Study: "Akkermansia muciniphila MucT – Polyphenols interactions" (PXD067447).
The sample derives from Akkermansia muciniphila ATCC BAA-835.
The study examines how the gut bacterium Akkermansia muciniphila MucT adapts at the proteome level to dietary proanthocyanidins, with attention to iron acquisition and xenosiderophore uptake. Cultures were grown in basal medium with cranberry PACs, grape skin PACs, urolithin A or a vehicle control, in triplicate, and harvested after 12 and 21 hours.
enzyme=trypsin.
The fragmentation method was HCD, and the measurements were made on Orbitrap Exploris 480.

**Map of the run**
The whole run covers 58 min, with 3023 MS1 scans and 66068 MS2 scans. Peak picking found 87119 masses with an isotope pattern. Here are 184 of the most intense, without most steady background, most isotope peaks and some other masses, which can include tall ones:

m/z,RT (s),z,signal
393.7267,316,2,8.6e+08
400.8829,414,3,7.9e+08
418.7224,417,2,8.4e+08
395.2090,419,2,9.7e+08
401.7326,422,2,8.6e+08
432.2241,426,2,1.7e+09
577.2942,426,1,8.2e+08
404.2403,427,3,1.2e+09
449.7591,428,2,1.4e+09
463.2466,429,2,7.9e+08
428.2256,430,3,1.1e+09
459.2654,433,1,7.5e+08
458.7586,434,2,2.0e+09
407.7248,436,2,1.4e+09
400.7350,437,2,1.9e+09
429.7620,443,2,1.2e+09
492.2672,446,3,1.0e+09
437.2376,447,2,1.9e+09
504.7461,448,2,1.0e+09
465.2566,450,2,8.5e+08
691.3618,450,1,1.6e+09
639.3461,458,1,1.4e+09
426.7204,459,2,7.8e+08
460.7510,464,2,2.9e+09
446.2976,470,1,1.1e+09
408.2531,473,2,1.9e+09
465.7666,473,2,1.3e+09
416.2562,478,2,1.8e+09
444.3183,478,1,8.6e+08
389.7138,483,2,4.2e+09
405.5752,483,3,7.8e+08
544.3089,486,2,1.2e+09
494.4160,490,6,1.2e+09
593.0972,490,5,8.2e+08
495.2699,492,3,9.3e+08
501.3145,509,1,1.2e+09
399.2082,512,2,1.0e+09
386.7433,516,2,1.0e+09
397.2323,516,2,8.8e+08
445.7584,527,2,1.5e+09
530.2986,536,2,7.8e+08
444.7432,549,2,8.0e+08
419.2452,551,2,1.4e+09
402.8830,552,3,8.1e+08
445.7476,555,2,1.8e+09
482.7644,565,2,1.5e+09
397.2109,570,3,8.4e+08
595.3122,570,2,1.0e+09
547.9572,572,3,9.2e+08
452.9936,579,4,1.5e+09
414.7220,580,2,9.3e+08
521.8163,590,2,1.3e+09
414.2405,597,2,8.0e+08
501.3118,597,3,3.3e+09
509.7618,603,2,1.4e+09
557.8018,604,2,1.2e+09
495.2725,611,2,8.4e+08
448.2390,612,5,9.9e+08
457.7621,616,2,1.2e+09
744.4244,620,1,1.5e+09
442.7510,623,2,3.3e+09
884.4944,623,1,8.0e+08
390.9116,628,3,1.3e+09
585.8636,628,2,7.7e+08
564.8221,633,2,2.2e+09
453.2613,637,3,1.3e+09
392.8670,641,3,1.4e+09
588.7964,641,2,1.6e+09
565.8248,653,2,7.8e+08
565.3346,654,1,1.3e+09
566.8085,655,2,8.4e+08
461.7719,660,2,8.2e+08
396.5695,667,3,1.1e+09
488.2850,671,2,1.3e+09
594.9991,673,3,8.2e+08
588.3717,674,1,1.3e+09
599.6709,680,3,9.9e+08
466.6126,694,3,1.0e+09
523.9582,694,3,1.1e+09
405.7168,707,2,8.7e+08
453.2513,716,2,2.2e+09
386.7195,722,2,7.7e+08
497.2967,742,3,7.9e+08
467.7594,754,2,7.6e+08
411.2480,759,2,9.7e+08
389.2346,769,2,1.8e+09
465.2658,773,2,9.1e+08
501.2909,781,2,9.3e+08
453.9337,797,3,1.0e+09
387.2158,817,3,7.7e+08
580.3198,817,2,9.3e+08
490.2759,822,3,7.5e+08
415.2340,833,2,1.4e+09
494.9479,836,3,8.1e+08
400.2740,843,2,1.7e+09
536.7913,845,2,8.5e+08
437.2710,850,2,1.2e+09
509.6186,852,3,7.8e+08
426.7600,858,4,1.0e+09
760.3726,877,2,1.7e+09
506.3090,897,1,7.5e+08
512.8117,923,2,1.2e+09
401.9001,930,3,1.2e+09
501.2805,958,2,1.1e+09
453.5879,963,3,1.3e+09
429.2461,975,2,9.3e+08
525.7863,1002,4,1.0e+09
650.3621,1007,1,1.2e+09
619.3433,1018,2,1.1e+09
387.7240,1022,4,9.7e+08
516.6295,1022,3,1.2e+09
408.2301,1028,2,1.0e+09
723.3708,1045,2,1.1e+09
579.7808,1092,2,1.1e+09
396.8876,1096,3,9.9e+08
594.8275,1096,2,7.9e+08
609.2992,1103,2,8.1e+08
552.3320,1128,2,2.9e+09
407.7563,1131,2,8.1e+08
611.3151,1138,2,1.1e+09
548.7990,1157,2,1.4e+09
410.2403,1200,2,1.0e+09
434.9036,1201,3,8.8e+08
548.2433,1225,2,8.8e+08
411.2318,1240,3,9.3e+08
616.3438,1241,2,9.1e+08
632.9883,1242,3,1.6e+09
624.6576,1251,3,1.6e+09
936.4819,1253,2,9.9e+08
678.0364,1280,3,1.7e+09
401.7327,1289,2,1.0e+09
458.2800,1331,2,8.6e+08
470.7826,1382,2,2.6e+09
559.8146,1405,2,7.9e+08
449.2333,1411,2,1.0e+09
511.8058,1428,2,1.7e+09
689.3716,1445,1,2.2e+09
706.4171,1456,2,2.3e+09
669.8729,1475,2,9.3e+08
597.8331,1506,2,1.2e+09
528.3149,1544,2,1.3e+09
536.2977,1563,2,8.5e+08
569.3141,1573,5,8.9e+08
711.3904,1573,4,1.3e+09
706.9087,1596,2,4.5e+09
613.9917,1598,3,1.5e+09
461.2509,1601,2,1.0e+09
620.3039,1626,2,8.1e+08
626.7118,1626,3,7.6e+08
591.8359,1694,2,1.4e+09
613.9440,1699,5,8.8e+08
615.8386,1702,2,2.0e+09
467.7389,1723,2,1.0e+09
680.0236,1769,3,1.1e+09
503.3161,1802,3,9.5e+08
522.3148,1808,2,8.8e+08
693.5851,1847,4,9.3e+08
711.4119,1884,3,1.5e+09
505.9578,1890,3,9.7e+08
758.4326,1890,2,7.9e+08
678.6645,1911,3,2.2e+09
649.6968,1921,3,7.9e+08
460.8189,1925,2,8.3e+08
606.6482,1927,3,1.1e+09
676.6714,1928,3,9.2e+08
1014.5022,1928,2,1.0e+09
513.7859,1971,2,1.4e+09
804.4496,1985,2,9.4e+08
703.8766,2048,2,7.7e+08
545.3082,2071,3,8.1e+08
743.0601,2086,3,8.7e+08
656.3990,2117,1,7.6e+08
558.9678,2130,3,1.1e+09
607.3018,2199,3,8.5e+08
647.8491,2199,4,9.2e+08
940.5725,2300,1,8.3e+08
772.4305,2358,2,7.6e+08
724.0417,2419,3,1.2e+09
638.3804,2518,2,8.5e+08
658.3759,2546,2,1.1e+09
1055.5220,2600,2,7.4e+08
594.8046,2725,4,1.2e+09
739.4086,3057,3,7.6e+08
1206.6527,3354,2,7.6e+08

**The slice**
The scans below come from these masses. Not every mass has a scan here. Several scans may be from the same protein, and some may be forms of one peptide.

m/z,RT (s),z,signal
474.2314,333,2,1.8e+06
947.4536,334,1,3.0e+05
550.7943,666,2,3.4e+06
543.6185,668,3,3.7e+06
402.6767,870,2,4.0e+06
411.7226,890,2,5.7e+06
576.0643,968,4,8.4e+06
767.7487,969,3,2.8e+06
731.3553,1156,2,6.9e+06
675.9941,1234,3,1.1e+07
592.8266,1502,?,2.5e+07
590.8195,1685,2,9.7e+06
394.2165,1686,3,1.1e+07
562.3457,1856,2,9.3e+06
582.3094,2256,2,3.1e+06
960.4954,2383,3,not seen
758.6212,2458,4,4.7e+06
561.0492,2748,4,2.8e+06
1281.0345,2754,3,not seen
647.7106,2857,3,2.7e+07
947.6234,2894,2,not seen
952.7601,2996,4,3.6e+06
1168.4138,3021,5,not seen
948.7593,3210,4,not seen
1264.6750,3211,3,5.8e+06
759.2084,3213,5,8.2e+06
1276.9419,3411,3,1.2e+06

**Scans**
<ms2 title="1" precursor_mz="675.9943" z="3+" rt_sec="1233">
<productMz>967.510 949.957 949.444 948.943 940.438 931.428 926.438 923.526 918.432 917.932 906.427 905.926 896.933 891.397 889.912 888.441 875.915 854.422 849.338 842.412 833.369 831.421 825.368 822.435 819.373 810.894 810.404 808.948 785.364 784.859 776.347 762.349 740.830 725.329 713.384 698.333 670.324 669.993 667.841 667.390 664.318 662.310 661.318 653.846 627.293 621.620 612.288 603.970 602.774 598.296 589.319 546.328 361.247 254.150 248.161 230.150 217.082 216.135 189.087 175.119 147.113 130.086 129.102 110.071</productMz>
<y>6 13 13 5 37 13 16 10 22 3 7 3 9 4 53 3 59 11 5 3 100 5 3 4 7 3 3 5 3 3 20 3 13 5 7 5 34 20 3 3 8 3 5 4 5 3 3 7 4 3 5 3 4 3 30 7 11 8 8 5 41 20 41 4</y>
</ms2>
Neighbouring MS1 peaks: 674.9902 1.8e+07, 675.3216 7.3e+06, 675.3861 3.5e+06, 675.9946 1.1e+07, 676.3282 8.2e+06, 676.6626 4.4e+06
What each peak is:
- y1 +K, 147.113
- y2 +T, 248.161
- y3 +L, 361.247
- y5 +AN, 546.328
- y7 +FE, 822.435
- y10++ +QAR, 589.319
- y11++ +E, 653.846
- y15+++, 603.970
- b2 +SE, 217.082
- b7, 849.338
- b10++ +QAR, 602.774
- b12++ +FE, 740.830
- b13++ +A, 776.347
- b14++ +N, 833.369
- b15++ +L, 889.912
- b16++ +T, 940.438
- y1-H2O, 129.102
- y1-NH3, 130.086
- y2-H2O, 230.150
- y14-NH3++, 831.421
- y15-NH3++, 896.933
- b16-H2O++, 931.428
- a2, 189.087
- precursor-H2O+++, 669.993
- precursor-NH3+++, 670.324
Top hit: SEMSREEQARFEANLTK, probability 99%
Source protein: ATP synthase epsilon chain (atpC, B2UNX3)

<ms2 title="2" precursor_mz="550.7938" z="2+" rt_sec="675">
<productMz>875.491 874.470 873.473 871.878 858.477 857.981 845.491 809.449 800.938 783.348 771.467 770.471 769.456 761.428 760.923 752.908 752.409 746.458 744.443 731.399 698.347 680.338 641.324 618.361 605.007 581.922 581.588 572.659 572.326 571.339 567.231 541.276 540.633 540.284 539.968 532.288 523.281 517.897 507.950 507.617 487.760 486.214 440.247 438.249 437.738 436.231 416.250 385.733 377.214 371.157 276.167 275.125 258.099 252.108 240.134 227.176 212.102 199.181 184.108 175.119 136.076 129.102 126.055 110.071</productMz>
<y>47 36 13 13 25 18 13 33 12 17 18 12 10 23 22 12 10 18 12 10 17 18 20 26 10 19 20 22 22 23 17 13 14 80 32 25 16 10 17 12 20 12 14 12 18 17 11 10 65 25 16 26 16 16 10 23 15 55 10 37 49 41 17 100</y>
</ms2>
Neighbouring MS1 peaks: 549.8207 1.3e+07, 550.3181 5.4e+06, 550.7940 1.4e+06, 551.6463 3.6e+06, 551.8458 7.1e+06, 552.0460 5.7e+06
What each peak is: nothing assigned
Top hit: unassigned

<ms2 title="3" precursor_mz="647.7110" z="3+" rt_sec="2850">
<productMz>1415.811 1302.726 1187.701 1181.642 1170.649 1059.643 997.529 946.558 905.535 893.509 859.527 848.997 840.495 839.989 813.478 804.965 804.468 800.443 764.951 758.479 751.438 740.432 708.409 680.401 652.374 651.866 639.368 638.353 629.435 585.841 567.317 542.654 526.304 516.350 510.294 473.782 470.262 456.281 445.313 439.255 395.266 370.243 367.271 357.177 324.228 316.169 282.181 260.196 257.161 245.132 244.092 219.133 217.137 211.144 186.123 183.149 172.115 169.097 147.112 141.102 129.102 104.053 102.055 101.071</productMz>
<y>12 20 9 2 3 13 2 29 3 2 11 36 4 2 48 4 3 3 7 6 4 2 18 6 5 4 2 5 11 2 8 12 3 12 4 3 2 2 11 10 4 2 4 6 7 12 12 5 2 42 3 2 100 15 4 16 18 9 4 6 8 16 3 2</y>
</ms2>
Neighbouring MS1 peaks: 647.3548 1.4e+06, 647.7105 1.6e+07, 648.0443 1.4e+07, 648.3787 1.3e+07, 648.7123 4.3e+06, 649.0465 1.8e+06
What each peak is:
- y1 +K, 147.112
- y2 +I, 260.196
- y4 +GK, 445.313
- y5 +A, 516.350
- y6 +L, 629.435
- y7 +E, 758.479
- y8 +T, 859.527
- y9 +S, 946.558
- y9++, 473.782
- y10 +L, 1059.643
- y11 +Q, 1187.701
- y12 +D, 1302.726
- y12++, 651.866
- y13 +I, 1415.811
- y13++, 708.409
- y14++ +I, 764.951
- y15++ +P, 813.478
- y15+++, 542.654
- y16++ +A, 848.997
- y17++ +I, 905.535
- b2 +MI, 245.132
- b3 +A, 316.169
- b5 +PI, 526.304
- y1-H2O, 129.102
- y11-NH3++, 585.841
- y15-H2O++, 804.468
- y15-NH3++, 804.965
- y16-H2O++, 839.989
- a2, 217.137
- internal AP-CO, 141.102
- internal AP, 169.097
- internal PI-CO, 183.149
- internal GK, 186.123
- internal PI, 211.144
- internal DQ, 244.092
- internal AGK, 257.161
- internal IAP, 282.181
- internal PII, 324.228
- internal IDQ, 357.177
- internal LAGK, 370.243
- internal IAPI, 395.266
- internal PIID, 439.255
- internal IIDQ, 470.262
- internal PIIDQ, 567.317
- internal PIIDQL, 680.401
- Imm-Q, 101.071
- Imm-E, 102.055
- Imm-M, 104.053
- y12++ M+1, 652.374
- y16-H2O++ M+1, 840.495
Top hit: MIAPIIDQLSTELAGKIK, probability 99%
Source protein: Thioredoxin (Amuc_0691, B2UPZ3)

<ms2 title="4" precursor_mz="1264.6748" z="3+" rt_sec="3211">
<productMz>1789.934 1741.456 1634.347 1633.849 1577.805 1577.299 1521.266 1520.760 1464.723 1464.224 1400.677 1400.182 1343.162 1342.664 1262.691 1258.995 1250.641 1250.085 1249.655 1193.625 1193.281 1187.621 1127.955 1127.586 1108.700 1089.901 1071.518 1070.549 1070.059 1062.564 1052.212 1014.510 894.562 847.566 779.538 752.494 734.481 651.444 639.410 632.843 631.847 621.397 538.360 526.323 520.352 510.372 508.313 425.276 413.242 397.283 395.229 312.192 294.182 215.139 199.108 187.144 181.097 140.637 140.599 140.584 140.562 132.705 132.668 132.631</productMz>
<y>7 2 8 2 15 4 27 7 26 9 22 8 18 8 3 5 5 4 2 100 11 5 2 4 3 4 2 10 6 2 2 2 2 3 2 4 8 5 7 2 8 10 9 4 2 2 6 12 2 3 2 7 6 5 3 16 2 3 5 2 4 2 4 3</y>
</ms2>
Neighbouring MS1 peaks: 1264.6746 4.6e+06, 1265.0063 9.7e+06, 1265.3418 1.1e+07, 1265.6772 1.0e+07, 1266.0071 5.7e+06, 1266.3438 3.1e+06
What each peak is:
- y10, 1262.691
- y10++, 631.847
- y19++, 1070.059
- y24++, 1342.664
- y25++ +D, 1400.182
- y26++ +K, 1464.224
- y27++ +I, 1520.760
- y28++ +I, 1577.299
- y29++ +L, 1633.849
- b2 +TI, 215.139
- b3 +P, 312.192
- b4 +T, 413.242
- b5 +L, 526.323
- b6 +L, 639.410
- b7 +I, 752.494
- b10 +IKD, 1108.700
- y16-H2O, 1789.934
- b3-H2O, 294.182
- b4-H2O, 395.229
- b5-H2O, 508.313
- b6-H2O, 621.397
- b7-H2O, 734.481
- b8-H2O, 847.566
- a2, 187.144
- precursor-NH3+++, 1258.995
- internal IPTL, 425.276
- internal PTLLI, 538.360
- internal PTLLII, 651.444
- y24++ M+1, 1343.162
- y25++ M+1, 1400.677
- y26++ M+1, 1464.723
Top hit: TIPTLLIIKDGEIMDTMVGASSKDAIMQRLRPFM, probability 90%
Source protein: Thioredoxin (Amuc_0691, B2UPZ3)

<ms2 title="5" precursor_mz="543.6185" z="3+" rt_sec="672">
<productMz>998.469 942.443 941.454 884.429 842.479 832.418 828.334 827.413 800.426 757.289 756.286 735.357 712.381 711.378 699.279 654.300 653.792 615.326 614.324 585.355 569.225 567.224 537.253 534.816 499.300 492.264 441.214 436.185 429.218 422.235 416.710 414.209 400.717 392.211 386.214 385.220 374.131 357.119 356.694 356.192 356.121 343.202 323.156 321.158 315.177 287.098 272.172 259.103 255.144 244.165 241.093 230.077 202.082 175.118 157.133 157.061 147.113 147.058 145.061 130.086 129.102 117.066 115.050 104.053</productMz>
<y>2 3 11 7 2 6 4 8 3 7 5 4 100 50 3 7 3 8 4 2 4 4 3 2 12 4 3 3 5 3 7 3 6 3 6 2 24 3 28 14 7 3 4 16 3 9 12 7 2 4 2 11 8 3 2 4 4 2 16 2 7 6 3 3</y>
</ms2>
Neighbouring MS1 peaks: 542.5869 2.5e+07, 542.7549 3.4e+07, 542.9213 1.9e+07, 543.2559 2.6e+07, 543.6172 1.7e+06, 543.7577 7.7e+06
What each peak is:
- y1 +K, 147.113
- y7, 735.357
- y8 +P, 832.418
- y8++, 416.710
- b3 +YKH, 429.218
- y1-H2O, 129.102
- y1-NH3, 130.086
Top hit: YKHAPSLPNSVNSSK, probability 90%
Source protein: TonB C-terminal domain-containing protein (Amuc_1224, B2URG4)
Apparently also in the isolation window: SGGGDPDLNPR/2 at m/z 542.76, with b2 145.061, y1 175.118, b3 202.082, b4 259.103, y2 272.172, b5 374.131, y3 386.214, y4 499.300, y5 614.324, y6 711.378

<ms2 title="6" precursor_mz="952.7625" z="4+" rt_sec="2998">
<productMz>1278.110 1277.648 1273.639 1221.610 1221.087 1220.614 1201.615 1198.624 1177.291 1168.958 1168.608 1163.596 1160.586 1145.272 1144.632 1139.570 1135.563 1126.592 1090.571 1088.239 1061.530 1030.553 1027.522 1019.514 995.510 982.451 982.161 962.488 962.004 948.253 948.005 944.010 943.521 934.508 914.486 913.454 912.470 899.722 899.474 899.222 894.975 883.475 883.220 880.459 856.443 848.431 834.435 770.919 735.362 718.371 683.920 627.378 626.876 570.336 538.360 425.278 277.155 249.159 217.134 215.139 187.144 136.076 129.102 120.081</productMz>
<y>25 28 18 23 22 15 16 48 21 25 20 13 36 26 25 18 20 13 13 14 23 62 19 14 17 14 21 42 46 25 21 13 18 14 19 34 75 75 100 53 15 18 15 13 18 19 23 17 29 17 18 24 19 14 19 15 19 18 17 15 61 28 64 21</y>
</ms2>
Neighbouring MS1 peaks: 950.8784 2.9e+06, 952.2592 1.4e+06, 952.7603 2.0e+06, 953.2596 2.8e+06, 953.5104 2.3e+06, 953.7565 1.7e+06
What each peak is:
- y14++, 848.431
- y16++ +GA, 912.470
- y17++ +V, 962.004
- y18++ +M, 1027.522
- y20++ +DT, 1135.563
- y27+++, 1019.514
- y32+++, 1198.624
- y32++++, 899.222
- b2 +TI, 215.139
- b17++, 943.521
- b17-H2O++, 934.508
- a2, 187.144
- precursor-H2O++++, 948.253
- internal IPTL, 425.278
- internal PTLLI, 538.360
- Imm-F, 120.081
- y32++++ M+1, 899.474
- y32++++ M+2, 899.722
Top hit: TIPTLLIIKDGEIMDTMVGASSKDAIM[Oxidation]QRLRPFM, probability 45% or TIPTLLIIKDGEIMDTMVGASSKDAIMQRLRPFM[Oxidation], probability 15%
The peaks do not settle the modification site.
Source protein: Thioredoxin (Amuc_0691, B2UPZ3), if the peptide is right

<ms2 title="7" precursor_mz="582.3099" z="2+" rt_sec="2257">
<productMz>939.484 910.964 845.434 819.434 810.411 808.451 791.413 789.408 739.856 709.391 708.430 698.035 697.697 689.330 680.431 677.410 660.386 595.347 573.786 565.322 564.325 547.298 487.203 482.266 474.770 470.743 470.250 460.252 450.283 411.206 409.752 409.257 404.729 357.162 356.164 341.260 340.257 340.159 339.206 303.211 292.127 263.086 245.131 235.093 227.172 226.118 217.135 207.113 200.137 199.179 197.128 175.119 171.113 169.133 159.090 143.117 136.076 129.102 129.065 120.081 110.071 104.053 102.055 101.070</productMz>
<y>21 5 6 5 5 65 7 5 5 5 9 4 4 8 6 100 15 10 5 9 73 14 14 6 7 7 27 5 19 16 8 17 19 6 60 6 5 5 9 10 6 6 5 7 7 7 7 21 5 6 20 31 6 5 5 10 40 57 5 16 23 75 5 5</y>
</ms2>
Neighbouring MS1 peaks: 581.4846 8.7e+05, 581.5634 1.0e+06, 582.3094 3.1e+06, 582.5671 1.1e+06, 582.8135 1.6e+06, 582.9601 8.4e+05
What each peak is:
- y1 +R, 175.119
- y2 +K, 303.211
- y3 +F, 450.283
- y4 +N, 564.325
- y5 +L, 677.410
- y5++, 339.206
- y6 +M, 808.451
- y6++, 404.729
- y7 +M, 939.484
- y7++, 470.250
- b3 +[Gln->pyro-Glu]-QIM, 356.164
- b4 +M, 487.203
- y4-NH3, 547.298
- y5-NH3, 660.386
- b2-H2O, 207.113
- a2, 197.128
- internal IM-CO, 217.135
- internal MM-CO, 235.093
- internal IM, 245.131
- internal MM, 263.086
- Imm-Q, 101.070
- Imm-M, 104.053
- Imm-F, 120.081
Top hit: [Gln->pyro-Glu]-QIMMLNFKR, probability 99%
Source protein: ATP synthase epsilon chain (atpC, B2UNX3)

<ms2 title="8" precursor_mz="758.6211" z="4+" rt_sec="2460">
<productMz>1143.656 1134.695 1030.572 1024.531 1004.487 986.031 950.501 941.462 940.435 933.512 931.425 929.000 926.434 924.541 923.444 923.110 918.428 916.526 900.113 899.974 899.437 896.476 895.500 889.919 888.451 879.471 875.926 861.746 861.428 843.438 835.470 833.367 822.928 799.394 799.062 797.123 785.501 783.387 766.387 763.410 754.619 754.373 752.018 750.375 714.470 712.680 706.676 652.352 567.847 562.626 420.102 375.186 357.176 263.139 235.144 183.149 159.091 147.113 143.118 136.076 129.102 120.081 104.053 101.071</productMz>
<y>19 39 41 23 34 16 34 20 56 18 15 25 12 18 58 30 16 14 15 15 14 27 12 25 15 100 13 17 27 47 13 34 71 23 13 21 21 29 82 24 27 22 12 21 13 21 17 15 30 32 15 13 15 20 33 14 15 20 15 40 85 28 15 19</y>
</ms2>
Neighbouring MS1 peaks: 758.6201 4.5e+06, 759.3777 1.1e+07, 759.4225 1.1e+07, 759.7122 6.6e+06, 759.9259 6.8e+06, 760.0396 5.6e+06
Against scan 1, the neutral mass is about 1005.49 Da heavier. Recurring here: scan 1's b14++, b15++, b16++ and y1.
What each peak is:
- y1 +K, 147.113
- y5, 652.352
- y6 +M, 783.387
- y7 +I, 896.476
- y8 +Q, 1024.531
- b14++, 833.367
- b15++ +L, 889.919
- b16++ +T, 940.435
- b17++ +K, 1004.487
- b18+++ +Q, 712.680
- b19+++ +I, 750.375
- y1-H2O, 129.102
- b16-H2O++, 931.425
- precursor-NH3++++, 754.373
- Imm-Q, 101.071
- Imm-M, 104.053
- Imm-F, 120.081
- precursor-NH3++++ M+1, 754.619
Top hit: SEMSREEQARFEANLTKQIMMLNFK, probability 90%
Source protein: ATP synthase epsilon chain (atpC, B2UNX3)

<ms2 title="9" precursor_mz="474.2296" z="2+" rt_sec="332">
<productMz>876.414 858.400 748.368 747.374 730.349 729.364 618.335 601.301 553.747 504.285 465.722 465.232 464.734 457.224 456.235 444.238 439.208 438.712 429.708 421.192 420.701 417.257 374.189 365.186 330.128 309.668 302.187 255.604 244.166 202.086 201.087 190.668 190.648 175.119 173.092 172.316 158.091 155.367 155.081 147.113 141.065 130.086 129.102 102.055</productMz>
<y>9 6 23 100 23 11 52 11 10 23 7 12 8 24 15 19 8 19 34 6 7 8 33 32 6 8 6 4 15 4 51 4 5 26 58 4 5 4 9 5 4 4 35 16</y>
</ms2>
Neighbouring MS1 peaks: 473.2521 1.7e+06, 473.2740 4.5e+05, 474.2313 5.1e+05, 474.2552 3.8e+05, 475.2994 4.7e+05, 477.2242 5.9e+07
What each peak is:
- y1 +R, 175.119
- y3 +NK, 417.257
- y4 +S, 504.285
- y5 +N, 618.335
- y5++, 309.668
- y6 +E, 747.374
- y6++, 374.189
- y7 +E, 876.414
- y7++, 438.712
- b2 +AE, 201.087
- b3 +E, 330.128
- y1-NH3, 158.091
- y5-NH3, 601.301
- y6-H2O, 729.364
- y6-NH3, 730.349
- y6-H2O++, 365.186
- y7-H2O, 858.400
- y7-H2O++, 429.708
- a2, 173.092
- precursor-H2O++, 465.232
- precursor-NH3++, 465.722
- Imm-E, 102.055
Top hit: AEENSNKR, probability 99%
Source protein: Lipopolysaccharide biosynthesis protein (CXU09_08210, A0AAP8T954)

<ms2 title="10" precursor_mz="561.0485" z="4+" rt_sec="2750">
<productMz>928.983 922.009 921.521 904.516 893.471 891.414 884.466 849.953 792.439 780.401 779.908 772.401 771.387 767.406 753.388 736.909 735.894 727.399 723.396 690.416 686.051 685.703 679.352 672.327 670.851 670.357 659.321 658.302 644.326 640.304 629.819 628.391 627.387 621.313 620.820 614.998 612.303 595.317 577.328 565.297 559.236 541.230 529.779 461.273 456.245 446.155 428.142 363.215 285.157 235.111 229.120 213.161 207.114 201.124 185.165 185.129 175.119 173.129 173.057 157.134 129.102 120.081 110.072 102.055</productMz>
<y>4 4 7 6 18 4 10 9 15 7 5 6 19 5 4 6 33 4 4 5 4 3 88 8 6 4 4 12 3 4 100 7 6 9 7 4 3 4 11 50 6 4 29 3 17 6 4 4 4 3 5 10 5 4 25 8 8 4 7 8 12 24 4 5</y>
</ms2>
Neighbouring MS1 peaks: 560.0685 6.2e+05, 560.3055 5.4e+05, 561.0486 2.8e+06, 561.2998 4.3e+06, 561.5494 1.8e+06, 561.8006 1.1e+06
What each peak is: nothing assigned
Top hit: unidentified

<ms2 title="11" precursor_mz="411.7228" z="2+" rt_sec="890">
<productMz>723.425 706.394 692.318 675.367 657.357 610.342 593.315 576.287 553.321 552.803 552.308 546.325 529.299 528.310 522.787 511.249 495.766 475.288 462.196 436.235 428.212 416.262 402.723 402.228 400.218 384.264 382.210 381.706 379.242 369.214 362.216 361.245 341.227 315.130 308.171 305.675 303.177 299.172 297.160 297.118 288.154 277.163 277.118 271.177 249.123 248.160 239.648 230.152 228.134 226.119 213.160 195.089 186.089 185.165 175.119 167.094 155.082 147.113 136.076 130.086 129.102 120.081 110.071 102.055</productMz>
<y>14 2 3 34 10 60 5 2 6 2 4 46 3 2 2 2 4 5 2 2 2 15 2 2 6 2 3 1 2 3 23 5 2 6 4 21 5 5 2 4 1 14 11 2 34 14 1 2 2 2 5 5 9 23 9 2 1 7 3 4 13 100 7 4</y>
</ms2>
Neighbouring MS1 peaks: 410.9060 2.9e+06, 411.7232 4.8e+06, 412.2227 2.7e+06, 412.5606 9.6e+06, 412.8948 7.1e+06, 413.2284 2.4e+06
Relative to scan 1, the neutral mass is about 1203.53 Da lighter. Shared peaks include that scan's y1, y2, y3 and y5.
What each peak is:
- y1 +K, 147.113
- y2 +T, 248.160
- y3 +L, 361.245
- y4 +N, 475.288
- y5 +A, 546.325
- y6 +E, 675.367
- b2 +FE, 277.118
- b4 +AN, 462.196
- y1-H2O, 129.102
- y1-NH3, 130.086
- y2-H2O, 230.152
- y5-H2O, 528.310
- y5-NH3, 529.299
- y6-H2O, 657.357
- a2, 249.123
- internal AN, 186.089
- internal NL, 228.134
- internal EAN-H2O, 297.118
- internal ANL, 299.172
- internal EAN, 315.130
- internal ANLT, 400.218
- internal EANL, 428.212
- Imm-E, 102.055
- Imm-F, 120.081
Top hit: FEANLTK, probability 99%
Source protein: ATP synthase epsilon chain (atpC, B2UNX3)

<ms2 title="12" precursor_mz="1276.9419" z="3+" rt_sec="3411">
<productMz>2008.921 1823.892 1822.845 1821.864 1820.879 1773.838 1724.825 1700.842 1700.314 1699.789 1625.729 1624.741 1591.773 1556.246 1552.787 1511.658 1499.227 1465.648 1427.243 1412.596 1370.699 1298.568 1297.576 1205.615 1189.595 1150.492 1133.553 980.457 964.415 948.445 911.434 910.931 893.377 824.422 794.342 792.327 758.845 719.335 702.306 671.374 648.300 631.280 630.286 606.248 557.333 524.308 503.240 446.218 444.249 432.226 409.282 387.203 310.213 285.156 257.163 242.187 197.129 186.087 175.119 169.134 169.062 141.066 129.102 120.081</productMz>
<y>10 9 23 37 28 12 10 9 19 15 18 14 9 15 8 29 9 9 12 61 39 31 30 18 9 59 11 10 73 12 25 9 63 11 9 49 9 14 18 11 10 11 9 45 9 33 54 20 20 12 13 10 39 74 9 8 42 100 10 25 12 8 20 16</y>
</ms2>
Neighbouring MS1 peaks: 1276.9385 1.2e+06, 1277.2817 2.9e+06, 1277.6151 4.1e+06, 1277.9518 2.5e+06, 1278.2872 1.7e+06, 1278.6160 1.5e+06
What each peak is:
- y1 +R, 175.119
- y3 +PC[Propionamide], 446.218
- y4 +G, 503.240
- y5 +C, 606.248
- y6 +W, 792.327
- y7 +T, 893.377
- y8 +A, 964.415
- y9 +W, 1150.492
- y10 +F, 1297.576
- y11 +D, 1412.596
- y12 +V, 1511.658
- y13 +L, 1624.741
- y15 +PV, 1820.879
- y15++, 910.931
- b2 +AN, 186.087
- b3 +V, 285.156
- b4 +F, 432.226
- b6 +SE, 648.300
- b7 +A, 719.335
- b9 +NF, 980.457
- b17++, 948.445
- b2-NH3, 169.062
- b6-H2O, 630.286
- b6-NH3, 631.280
- b7-NH3, 702.306
- a3, 257.163
- internal PV-CO, 169.134
- internal PV, 197.129
- internal LK, 242.187
- internal IPV, 310.213
- internal PVLV, 409.282
- internal LKSD, 444.249
- internal PVLVD, 524.308
- internal PVLVDF, 671.374
- Imm-F, 120.081
Top hit: ANVFSEANFEDEVLKSDIPVLVDFWATWCGPC[Propionamide]R, probability 75%
Source protein: Thioredoxin (Amuc_0691, B2UPZ3), if the peptide is right

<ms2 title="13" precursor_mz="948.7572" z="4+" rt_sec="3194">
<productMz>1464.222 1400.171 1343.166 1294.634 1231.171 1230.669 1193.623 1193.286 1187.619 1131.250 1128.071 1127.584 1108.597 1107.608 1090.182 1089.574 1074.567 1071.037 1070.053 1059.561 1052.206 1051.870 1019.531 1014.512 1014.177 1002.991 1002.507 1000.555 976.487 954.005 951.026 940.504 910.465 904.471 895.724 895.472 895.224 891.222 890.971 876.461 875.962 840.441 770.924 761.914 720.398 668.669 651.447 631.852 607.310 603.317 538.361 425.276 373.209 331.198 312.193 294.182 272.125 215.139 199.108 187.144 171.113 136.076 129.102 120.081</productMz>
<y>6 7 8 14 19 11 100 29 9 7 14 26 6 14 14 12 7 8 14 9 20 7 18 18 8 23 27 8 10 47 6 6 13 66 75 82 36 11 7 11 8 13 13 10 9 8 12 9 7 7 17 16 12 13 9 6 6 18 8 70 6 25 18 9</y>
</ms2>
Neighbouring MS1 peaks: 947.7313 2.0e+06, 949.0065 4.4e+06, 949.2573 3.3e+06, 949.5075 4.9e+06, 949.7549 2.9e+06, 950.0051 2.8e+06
The same neutral mass as scan 4, at another charge and at about the same time. Shared peaks include scan 4's b2, b3, y10++, y19++, y25++ and y26++.
What each peak is:
- y10++, 631.852
- y14++, 840.441
- y15++ +A, 875.962
- y16++ +G, 904.471
- y16+++, 603.317
- y17++ +V, 954.005
- y18++ +M, 1019.531
- y19++ +T, 1070.053
- y25++, 1400.171
- y26++ +K, 1464.222
- y26+++, 976.487
- y27+++ +I, 1014.177
- y28+++ +I, 1051.870
- y29+++ +L, 1089.574
- y32+++ +PTL, 1193.286
- y32++++, 895.224
- b2 +TI, 215.139
- b3 +P, 312.193
- y16-H2O++, 895.472
- b3-H2O, 294.182
- a2, 187.144
- internal IPTL, 425.276
- internal PTLLI, 538.361
- internal PTLLII, 651.447
- Imm-F, 120.081
- y15++ M+1, 876.461
- y27+++ M+1, 1014.512
- y28+++ M+1, 1052.206
- y32+++ M+1, 1193.623
Top hit: TIPTLLIIKDGEIMDTMVGASSKDAIMQRLRPFM, probability 90%
Source protein: Thioredoxin (Amuc_0691, B2UPZ3)

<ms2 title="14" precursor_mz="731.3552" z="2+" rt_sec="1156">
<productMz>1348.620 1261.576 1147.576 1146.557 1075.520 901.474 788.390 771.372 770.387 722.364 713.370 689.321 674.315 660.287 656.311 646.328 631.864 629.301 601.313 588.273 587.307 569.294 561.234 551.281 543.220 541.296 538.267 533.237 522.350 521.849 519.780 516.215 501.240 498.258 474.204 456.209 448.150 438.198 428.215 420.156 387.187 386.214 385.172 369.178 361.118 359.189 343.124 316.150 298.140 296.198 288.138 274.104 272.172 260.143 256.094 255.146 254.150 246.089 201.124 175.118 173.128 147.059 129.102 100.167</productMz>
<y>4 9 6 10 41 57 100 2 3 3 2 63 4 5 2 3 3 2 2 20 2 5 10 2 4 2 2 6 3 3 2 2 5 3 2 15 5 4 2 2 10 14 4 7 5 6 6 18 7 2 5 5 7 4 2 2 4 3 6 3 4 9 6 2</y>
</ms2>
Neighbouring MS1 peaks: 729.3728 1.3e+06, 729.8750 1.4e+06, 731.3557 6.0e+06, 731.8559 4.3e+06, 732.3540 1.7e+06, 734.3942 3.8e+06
What each peak is: nothing assigned
Top hit: not identified

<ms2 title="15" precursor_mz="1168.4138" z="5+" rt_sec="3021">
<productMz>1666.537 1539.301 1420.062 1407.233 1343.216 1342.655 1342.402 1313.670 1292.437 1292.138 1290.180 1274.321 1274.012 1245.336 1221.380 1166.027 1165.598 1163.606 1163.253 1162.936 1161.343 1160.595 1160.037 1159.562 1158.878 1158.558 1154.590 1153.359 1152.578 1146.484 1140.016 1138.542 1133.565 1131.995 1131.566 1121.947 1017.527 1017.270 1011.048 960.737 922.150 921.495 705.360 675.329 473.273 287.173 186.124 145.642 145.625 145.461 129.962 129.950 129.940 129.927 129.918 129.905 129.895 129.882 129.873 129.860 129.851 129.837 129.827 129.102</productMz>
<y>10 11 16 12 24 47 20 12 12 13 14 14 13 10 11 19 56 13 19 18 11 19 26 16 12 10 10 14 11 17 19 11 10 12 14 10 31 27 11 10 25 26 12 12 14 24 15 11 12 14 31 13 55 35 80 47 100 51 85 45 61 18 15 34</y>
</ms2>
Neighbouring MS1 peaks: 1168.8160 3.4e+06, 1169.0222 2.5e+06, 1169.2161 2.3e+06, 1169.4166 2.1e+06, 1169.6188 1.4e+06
What each peak is: nothing assigned
Top hit: no reliable match

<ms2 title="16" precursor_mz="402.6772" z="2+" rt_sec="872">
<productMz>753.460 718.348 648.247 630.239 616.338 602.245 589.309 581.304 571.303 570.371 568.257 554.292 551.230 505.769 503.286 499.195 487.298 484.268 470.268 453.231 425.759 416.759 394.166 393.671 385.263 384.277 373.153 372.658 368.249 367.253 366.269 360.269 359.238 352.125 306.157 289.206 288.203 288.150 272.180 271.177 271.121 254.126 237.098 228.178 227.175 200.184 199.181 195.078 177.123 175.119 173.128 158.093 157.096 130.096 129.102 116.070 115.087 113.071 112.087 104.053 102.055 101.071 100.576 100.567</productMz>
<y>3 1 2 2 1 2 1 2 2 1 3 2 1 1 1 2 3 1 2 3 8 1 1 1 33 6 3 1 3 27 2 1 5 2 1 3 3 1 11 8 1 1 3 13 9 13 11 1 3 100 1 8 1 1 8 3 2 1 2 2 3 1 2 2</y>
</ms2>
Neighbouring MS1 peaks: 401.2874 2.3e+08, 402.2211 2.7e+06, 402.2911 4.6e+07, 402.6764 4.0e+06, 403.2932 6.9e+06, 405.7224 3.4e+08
What each peak is: nothing assigned
Top hit: not identified

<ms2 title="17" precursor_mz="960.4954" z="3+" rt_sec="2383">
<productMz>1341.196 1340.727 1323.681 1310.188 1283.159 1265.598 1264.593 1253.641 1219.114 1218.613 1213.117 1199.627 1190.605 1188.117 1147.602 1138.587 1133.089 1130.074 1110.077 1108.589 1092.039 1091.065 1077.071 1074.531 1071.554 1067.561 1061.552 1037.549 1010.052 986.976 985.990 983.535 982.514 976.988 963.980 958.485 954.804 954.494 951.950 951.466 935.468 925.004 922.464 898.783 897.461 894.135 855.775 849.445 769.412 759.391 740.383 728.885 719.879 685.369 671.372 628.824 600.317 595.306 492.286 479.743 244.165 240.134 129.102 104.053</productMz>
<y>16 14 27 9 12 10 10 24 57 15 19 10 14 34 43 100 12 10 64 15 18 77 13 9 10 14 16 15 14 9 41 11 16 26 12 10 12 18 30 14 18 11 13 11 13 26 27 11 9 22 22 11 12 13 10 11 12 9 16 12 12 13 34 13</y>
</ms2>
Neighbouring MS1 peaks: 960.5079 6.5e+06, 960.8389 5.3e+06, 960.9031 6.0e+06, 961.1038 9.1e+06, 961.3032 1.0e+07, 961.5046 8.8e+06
What each peak is: nothing assigned
Top hit: none found
Some peaks fit a peptide that may have been co-isolated: KMRDVAQEIQGLSVSQATDILSYTPK/3 at m/z 960.17, with y2 244.165, y5 595.306, y9 1037.549, y10 1108.589, b10 1199.627, y12 1323.681

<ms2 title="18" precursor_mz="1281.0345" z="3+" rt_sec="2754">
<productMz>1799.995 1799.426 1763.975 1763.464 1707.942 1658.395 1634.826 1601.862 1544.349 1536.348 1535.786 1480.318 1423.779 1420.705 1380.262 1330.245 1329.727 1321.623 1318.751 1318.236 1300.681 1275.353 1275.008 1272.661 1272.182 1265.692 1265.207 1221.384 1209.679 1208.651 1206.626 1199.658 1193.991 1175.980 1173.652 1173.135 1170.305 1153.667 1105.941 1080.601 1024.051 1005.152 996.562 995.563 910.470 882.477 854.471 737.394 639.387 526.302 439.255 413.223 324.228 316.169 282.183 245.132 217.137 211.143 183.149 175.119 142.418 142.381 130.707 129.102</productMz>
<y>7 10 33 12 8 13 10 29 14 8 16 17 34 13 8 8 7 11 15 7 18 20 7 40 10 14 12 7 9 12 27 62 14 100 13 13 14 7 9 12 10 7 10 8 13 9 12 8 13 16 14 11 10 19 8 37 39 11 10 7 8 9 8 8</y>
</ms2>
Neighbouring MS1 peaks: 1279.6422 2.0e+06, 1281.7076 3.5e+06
Compared with scan 3, this peptide measures about 1899.97 Da heavier. Recurring here: that scan's b2, b3 and b5. Moved by the same mass, divided by the ion's charge: scan 3's y9++ to 1423.779 (y28++ here), y12++ to 1601.862 (y31++ here), y13++ to 1658.395 (y32++ here), y15++ to 1763.464 (y34++ here), y15+++ to 1175.980 (y34+++ here).
What each peak is:
- y1 +R, 175.119
- y7, 737.394
- y12, 1206.626
- y14 +VD, 1420.705
- y16 +VD, 1634.826
- y18++ +GK, 910.470
- y20++ +KV, 1024.051
- y21++ +I, 1080.601
- y23++ +GK, 1173.135
- y24++ +A, 1208.651
- y25++ +L, 1265.207
- y26++ +E, 1329.727
- y27++ +T, 1380.262
- y28++ +S, 1423.779
- y29++ +L, 1480.318
- y30++ +Q, 1544.349
- y31++ +D, 1601.862
- y32++ +I, 1658.395
- y34++ +PI, 1763.464
- y34+++, 1175.980
- b2 +MI, 245.132
- b3 +A, 316.169
- b4 +P, 413.223
- b5 +I, 526.302
- b6 +I, 639.387
- b8 +DQ, 882.477
- b9 +L, 995.563
- b22++, 1153.667
- b25++ +DVD, 1318.236
- y24-H2O++, 1199.658
- b15-H2O, 1535.786
- a2, 217.137
- precursor-H2O+++, 1275.008
- precursor-NH3+++, 1275.353
- internal PI-CO, 183.149
- internal PI, 211.143
- internal IAP, 282.183
- internal PII, 324.228
- internal PIID, 439.255
- b9 M+1, 996.562
- y34++ M+1, 1763.975
Top hit: MIAPIIDQLSTELAGKIKVGKVDVDANNGLAATYGVR, probability 99%
Source protein: Thioredoxin (Amuc_0691, B2UPZ3)

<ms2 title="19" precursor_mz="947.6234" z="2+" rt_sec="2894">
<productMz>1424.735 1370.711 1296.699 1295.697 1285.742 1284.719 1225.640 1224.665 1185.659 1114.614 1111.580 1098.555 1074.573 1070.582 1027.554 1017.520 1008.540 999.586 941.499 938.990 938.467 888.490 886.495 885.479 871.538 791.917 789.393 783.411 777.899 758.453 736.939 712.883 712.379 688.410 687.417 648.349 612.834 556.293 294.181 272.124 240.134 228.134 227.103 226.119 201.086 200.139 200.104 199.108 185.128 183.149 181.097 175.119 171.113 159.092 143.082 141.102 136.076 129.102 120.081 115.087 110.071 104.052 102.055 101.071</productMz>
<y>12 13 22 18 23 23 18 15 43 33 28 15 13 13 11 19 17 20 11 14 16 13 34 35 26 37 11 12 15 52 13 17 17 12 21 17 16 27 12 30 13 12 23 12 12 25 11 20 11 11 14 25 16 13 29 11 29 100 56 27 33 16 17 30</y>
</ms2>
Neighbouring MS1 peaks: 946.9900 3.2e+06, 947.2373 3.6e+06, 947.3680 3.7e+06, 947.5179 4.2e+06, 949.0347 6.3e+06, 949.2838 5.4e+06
What each peak is:
- y1 +R, 175.119
- Imm-Q, 101.071
Top hit: TLILQQLKKRIASLIR, probability 60%
Source protein: Lipopolysaccharide biosynthesis protein (CXU09_08210, A0AAP8T954), if the peptide is right
Apparently also in the isolation window: LSALRTENPELAQMVADQIANTALLR/3 at m/z 946.85, with y6 687.417, y7 758.453, y8 871.538, b8 885.479, b10 1111.580, y11 1185.659, b11 1224.665, y12 1284.719, b12 1295.697

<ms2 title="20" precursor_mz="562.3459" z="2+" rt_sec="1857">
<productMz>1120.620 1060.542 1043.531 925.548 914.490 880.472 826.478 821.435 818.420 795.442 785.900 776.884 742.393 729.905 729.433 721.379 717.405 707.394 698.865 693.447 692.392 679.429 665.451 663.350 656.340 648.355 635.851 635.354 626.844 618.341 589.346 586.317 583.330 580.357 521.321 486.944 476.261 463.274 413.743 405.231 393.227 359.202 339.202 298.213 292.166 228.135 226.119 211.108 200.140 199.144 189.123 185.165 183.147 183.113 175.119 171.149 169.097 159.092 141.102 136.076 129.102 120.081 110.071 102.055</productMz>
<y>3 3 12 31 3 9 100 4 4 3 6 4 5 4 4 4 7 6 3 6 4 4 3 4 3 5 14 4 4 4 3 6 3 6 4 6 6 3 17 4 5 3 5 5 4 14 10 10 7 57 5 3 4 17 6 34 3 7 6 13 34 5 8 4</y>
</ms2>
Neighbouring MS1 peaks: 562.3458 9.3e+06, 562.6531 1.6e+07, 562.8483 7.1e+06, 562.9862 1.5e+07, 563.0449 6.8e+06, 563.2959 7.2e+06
What each peak is:
- y7, 826.478
- y7++, 413.743
- y8 +V, 925.548
- y8++, 463.274
- b2 +VV, 199.144
- b3 +V, 298.213
- y7-NH3++, 405.231
- a2, 171.149
- internal LN-CO, 200.140
- internal LN, 228.135
- internal PVRLN, 580.357
Top hit: VVVPVRLNID, probability 90%
Source protein: TonB C-terminal domain-containing protein (Amuc_1224, B2URG4)

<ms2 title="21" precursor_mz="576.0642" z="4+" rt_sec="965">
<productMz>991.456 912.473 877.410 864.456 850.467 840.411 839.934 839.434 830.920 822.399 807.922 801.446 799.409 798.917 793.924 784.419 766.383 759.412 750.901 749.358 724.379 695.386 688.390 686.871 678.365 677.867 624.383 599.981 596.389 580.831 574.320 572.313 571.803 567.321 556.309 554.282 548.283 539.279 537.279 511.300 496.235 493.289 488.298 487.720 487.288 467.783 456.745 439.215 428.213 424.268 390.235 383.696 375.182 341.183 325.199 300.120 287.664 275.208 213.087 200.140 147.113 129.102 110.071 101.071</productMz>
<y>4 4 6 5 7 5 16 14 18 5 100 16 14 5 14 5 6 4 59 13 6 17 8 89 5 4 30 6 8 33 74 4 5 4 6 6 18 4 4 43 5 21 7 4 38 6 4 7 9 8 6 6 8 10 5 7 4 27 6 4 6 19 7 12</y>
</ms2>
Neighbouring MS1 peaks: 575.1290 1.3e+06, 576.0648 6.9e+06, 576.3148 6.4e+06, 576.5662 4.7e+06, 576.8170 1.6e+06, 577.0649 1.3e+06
What each peak is:
- y1 +K, 147.113
- y2 +K, 275.208
- y3 +D, 390.235
- y4 +P, 487.288
- y5 +S, 574.320
- y5++, 287.664
- y7 +NI, 801.446
- y15++, 839.434
- b3 +RPA, 325.199
- b4 +V, 424.268
- b5 +S, 511.300
- b6 +L, 624.383
- b9++ +PGR, 467.783
- b11++ +PE, 580.831
- b13++ +PD, 686.871
- b14++ +Q, 750.901
- b15++ +N, 807.922
- b16++ +I, 864.456
- y1-H2O, 129.102
- y5-H2O, 556.309
- y7-NH3, 784.419
- y8-NH3, 912.473
- y8-NH3++, 456.745
- y15-NH3++, 830.920
- b5-H2O, 493.289
- b11-NH3++, 572.313
- b13-H2O++, 677.867
- b13-NH3++, 678.365
- b15-H2O++, 798.917
- b15-NH3++, 799.409
- a6, 596.389
- precursor-NH3++++, 571.803
- internal PD, 213.087
- internal SPD, 300.120
- internal PDK, 341.183
- internal SPDK, 428.213
- internal PGRPE, 537.279
- Imm-Q, 101.071
- y15++ M+1, 839.934
Top hit: RPAVSLPGRPEPDQNISPDKK, probability 99%
Source protein: TonB C-terminal domain-containing protein (Amuc_1224, B2URG4)

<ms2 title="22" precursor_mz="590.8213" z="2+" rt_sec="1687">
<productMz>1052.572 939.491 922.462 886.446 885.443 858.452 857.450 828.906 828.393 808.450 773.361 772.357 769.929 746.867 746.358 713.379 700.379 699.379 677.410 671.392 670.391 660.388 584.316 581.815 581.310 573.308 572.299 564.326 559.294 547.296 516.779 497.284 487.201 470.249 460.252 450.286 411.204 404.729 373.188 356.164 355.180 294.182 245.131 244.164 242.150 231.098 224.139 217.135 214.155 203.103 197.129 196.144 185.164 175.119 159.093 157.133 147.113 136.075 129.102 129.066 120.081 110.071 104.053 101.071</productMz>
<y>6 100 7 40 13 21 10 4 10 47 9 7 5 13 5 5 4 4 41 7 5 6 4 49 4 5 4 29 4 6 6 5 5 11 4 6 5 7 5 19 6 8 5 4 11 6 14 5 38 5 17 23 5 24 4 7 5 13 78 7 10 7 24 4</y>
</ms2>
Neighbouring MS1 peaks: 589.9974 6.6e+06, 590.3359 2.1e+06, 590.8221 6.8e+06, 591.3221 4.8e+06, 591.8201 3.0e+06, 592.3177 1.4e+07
Compared with scan 7, the neutral mass is about 17.02 Da heavier. Recurring here: scan 7's y1, y3, y4, y5, y6, y6++, y7 and y7++. Shifted by that mass: that scan's b3 to 373.188.
What each peak is:
- y1 +R, 175.119
- y3 +FK, 450.286
- y4 +N, 564.326
- y5 +L, 677.410
- y6 +M, 808.450
- y6++, 404.729
- y7 +M, 939.491
- y7++, 470.249
- y8 +I, 1052.572
- b2 +QI, 242.150
- b3 +M, 373.188
- y4-NH3, 547.296
- y5-NH3, 660.388
- y7-NH3, 922.462
- b2-H2O, 224.139
- b3-H2O, 355.180
- b3-NH3, 356.164
- b4-NH3, 487.201
- a1, 101.071
- a2, 214.155
- precursor-H2O++, 581.815
- internal IM-CO, 217.135
- internal IM, 245.131
- Imm-M, 104.053
- Imm-F, 120.081
Top hit: QIMMLNFKR, probability 99%
Source protein: ATP synthase epsilon chain (atpC, B2UNX3)

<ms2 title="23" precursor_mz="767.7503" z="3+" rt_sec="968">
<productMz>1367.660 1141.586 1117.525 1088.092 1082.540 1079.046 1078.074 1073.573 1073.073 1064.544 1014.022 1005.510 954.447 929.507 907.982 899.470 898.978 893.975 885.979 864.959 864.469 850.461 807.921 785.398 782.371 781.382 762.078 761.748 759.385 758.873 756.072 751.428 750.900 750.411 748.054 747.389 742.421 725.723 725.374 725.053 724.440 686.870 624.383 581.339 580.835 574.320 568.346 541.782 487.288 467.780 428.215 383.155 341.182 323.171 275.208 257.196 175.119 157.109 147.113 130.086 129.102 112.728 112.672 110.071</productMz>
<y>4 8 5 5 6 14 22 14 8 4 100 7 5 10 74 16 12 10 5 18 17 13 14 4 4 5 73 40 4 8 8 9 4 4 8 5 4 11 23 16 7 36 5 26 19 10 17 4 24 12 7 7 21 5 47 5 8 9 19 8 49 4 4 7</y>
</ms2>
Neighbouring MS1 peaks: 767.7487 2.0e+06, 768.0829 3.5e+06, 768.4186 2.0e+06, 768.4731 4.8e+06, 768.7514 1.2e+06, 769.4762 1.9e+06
Same neutral mass as scan 21, in a different charge state and at about the same time. Shared peaks include that scan's b13++, b14++, b15++, b16++, y1, y2, y4 and y5.
What each peak is:
- y1 +K, 147.113
- y2 +K, 275.208
- y4 +PD, 487.288
- y5 +S, 574.320
- y8 +QNI, 929.507
- y10 +PD, 1141.586
- y20++, 1073.073
- b6, 624.383
- b9++ +PGR, 467.780
- b11++ +PE, 580.835
- b13++ +PD, 686.870
- b14++ +Q, 750.900
- b15++ +N, 807.921
- b16++ +I, 864.469
- b17++ +S, 907.982
- b19++ +PD, 1014.022
- b20++ +K, 1078.074
- y1-H2O, 129.102
- y1-NH3, 130.086
- y2-H2O, 257.196
- b17-H2O++, 898.978
- b17-NH3++, 899.470
- b19-NH3++, 1005.510
- precursor-H2O+++, 761.748
- precursor-NH3+++, 762.078
- internal PDK, 341.182
- internal SPDK, 428.215
- b11++ M+1, 581.339
- y20++ M+1, 1073.573
Top hit: RPAVSLPGRPEPDQNISPDKK, probability 99%
Source protein: TonB C-terminal domain-containing protein (Amuc_1224, B2URG4)

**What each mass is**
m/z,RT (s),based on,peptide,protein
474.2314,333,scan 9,AEENSNKR,Lipopolysaccharide biosynthesis protein (A0AAP8T954)
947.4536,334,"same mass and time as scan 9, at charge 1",AEENSNKR,Lipopolysaccharide biosynthesis protein (A0AAP8T954)
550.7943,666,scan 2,unassigned,-
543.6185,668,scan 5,YKHAPSLPNSVNSSK,TonB C-terminal domain-containing protein (B2URG4)
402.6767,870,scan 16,unassigned,-
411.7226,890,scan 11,FEANLTK,atpC
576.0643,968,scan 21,RPAVSLPGRPEPDQNISPDKK,TonB C-terminal domain-containing protein (B2URG4)
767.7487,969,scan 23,RPAVSLPGRPEPDQNISPDKK,TonB C-terminal domain-containing protein (B2URG4)
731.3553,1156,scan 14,unassigned,-
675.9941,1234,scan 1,SEMSREEQARFEANLTK,atpC
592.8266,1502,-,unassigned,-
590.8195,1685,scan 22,QIMMLNFKR,atpC
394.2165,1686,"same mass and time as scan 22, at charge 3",QIMMLNFKR,atpC
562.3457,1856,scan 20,VVVPVRLNID,TonB C-terminal domain-containing protein (B2URG4)
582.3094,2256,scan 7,[Gln->pyro-Glu]-QIMMLNFKR,atpC
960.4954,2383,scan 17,unassigned,-
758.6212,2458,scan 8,SEMSREEQARFEANLTKQIMMLNFK,atpC
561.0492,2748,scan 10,unassigned,-
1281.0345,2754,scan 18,MIAPIIDQLSTELAGKIKVGKVDVDANNGLAATYGVR,Thioredoxin (B2UPZ3)
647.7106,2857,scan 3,MIAPIIDQLSTELAGKIK,Thioredoxin (B2UPZ3)
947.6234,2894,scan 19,TLILQQLKKRIASLIR (uncertain),"Lipopolysaccharide biosynthesis protein (A0AAP8T954), if the peptide is right"
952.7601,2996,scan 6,TIPTLLIIKDGEIMDTMVGASSKDAIM[Oxidation]QRLRPFM (only a guess),"Thioredoxin (B2UPZ3), if the peptide is right"
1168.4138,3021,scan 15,unassigned,-
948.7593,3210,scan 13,TIPTLLIIKDGEIMDTMVGASSKDAIMQRLRPFM,Thioredoxin (B2UPZ3)
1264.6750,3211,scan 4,TIPTLLIIKDGEIMDTMVGASSKDAIMQRLRPFM,Thioredoxin (B2UPZ3)
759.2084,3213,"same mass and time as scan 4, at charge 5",TIPTLLIIKDGEIMDTMVGASSKDAIMQRLRPFM,Thioredoxin (B2UPZ3)
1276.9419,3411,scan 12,ANVFSEANFEDEVLKSDIPVLVDFWATWCGPC[Propionamide]R (uncertain),"Thioredoxin (B2UPZ3), if the peptide is right"

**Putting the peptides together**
- Scans 1, 7, 8, 11 and 22: 4 peptides of ATP synthase epsilon chain (atpC, B2UNX3). These scans cover residues 108-133 of its 140 residues.
- Scans 3, 4, 13 and 18: 3 peptides of Thioredoxin (Amuc_0691, B2UPZ3). These scans cover residues 35-105 of its 105 residues. Scans 6 and 12 may belong here too.
- Scans 5, 20, 21 and 23: 3 peptides of TonB C-terminal domain-containing protein (Amuc_1224, B2URG4). These scans cover residues 130-150, 153-167 and 229-238 of its 238 residues.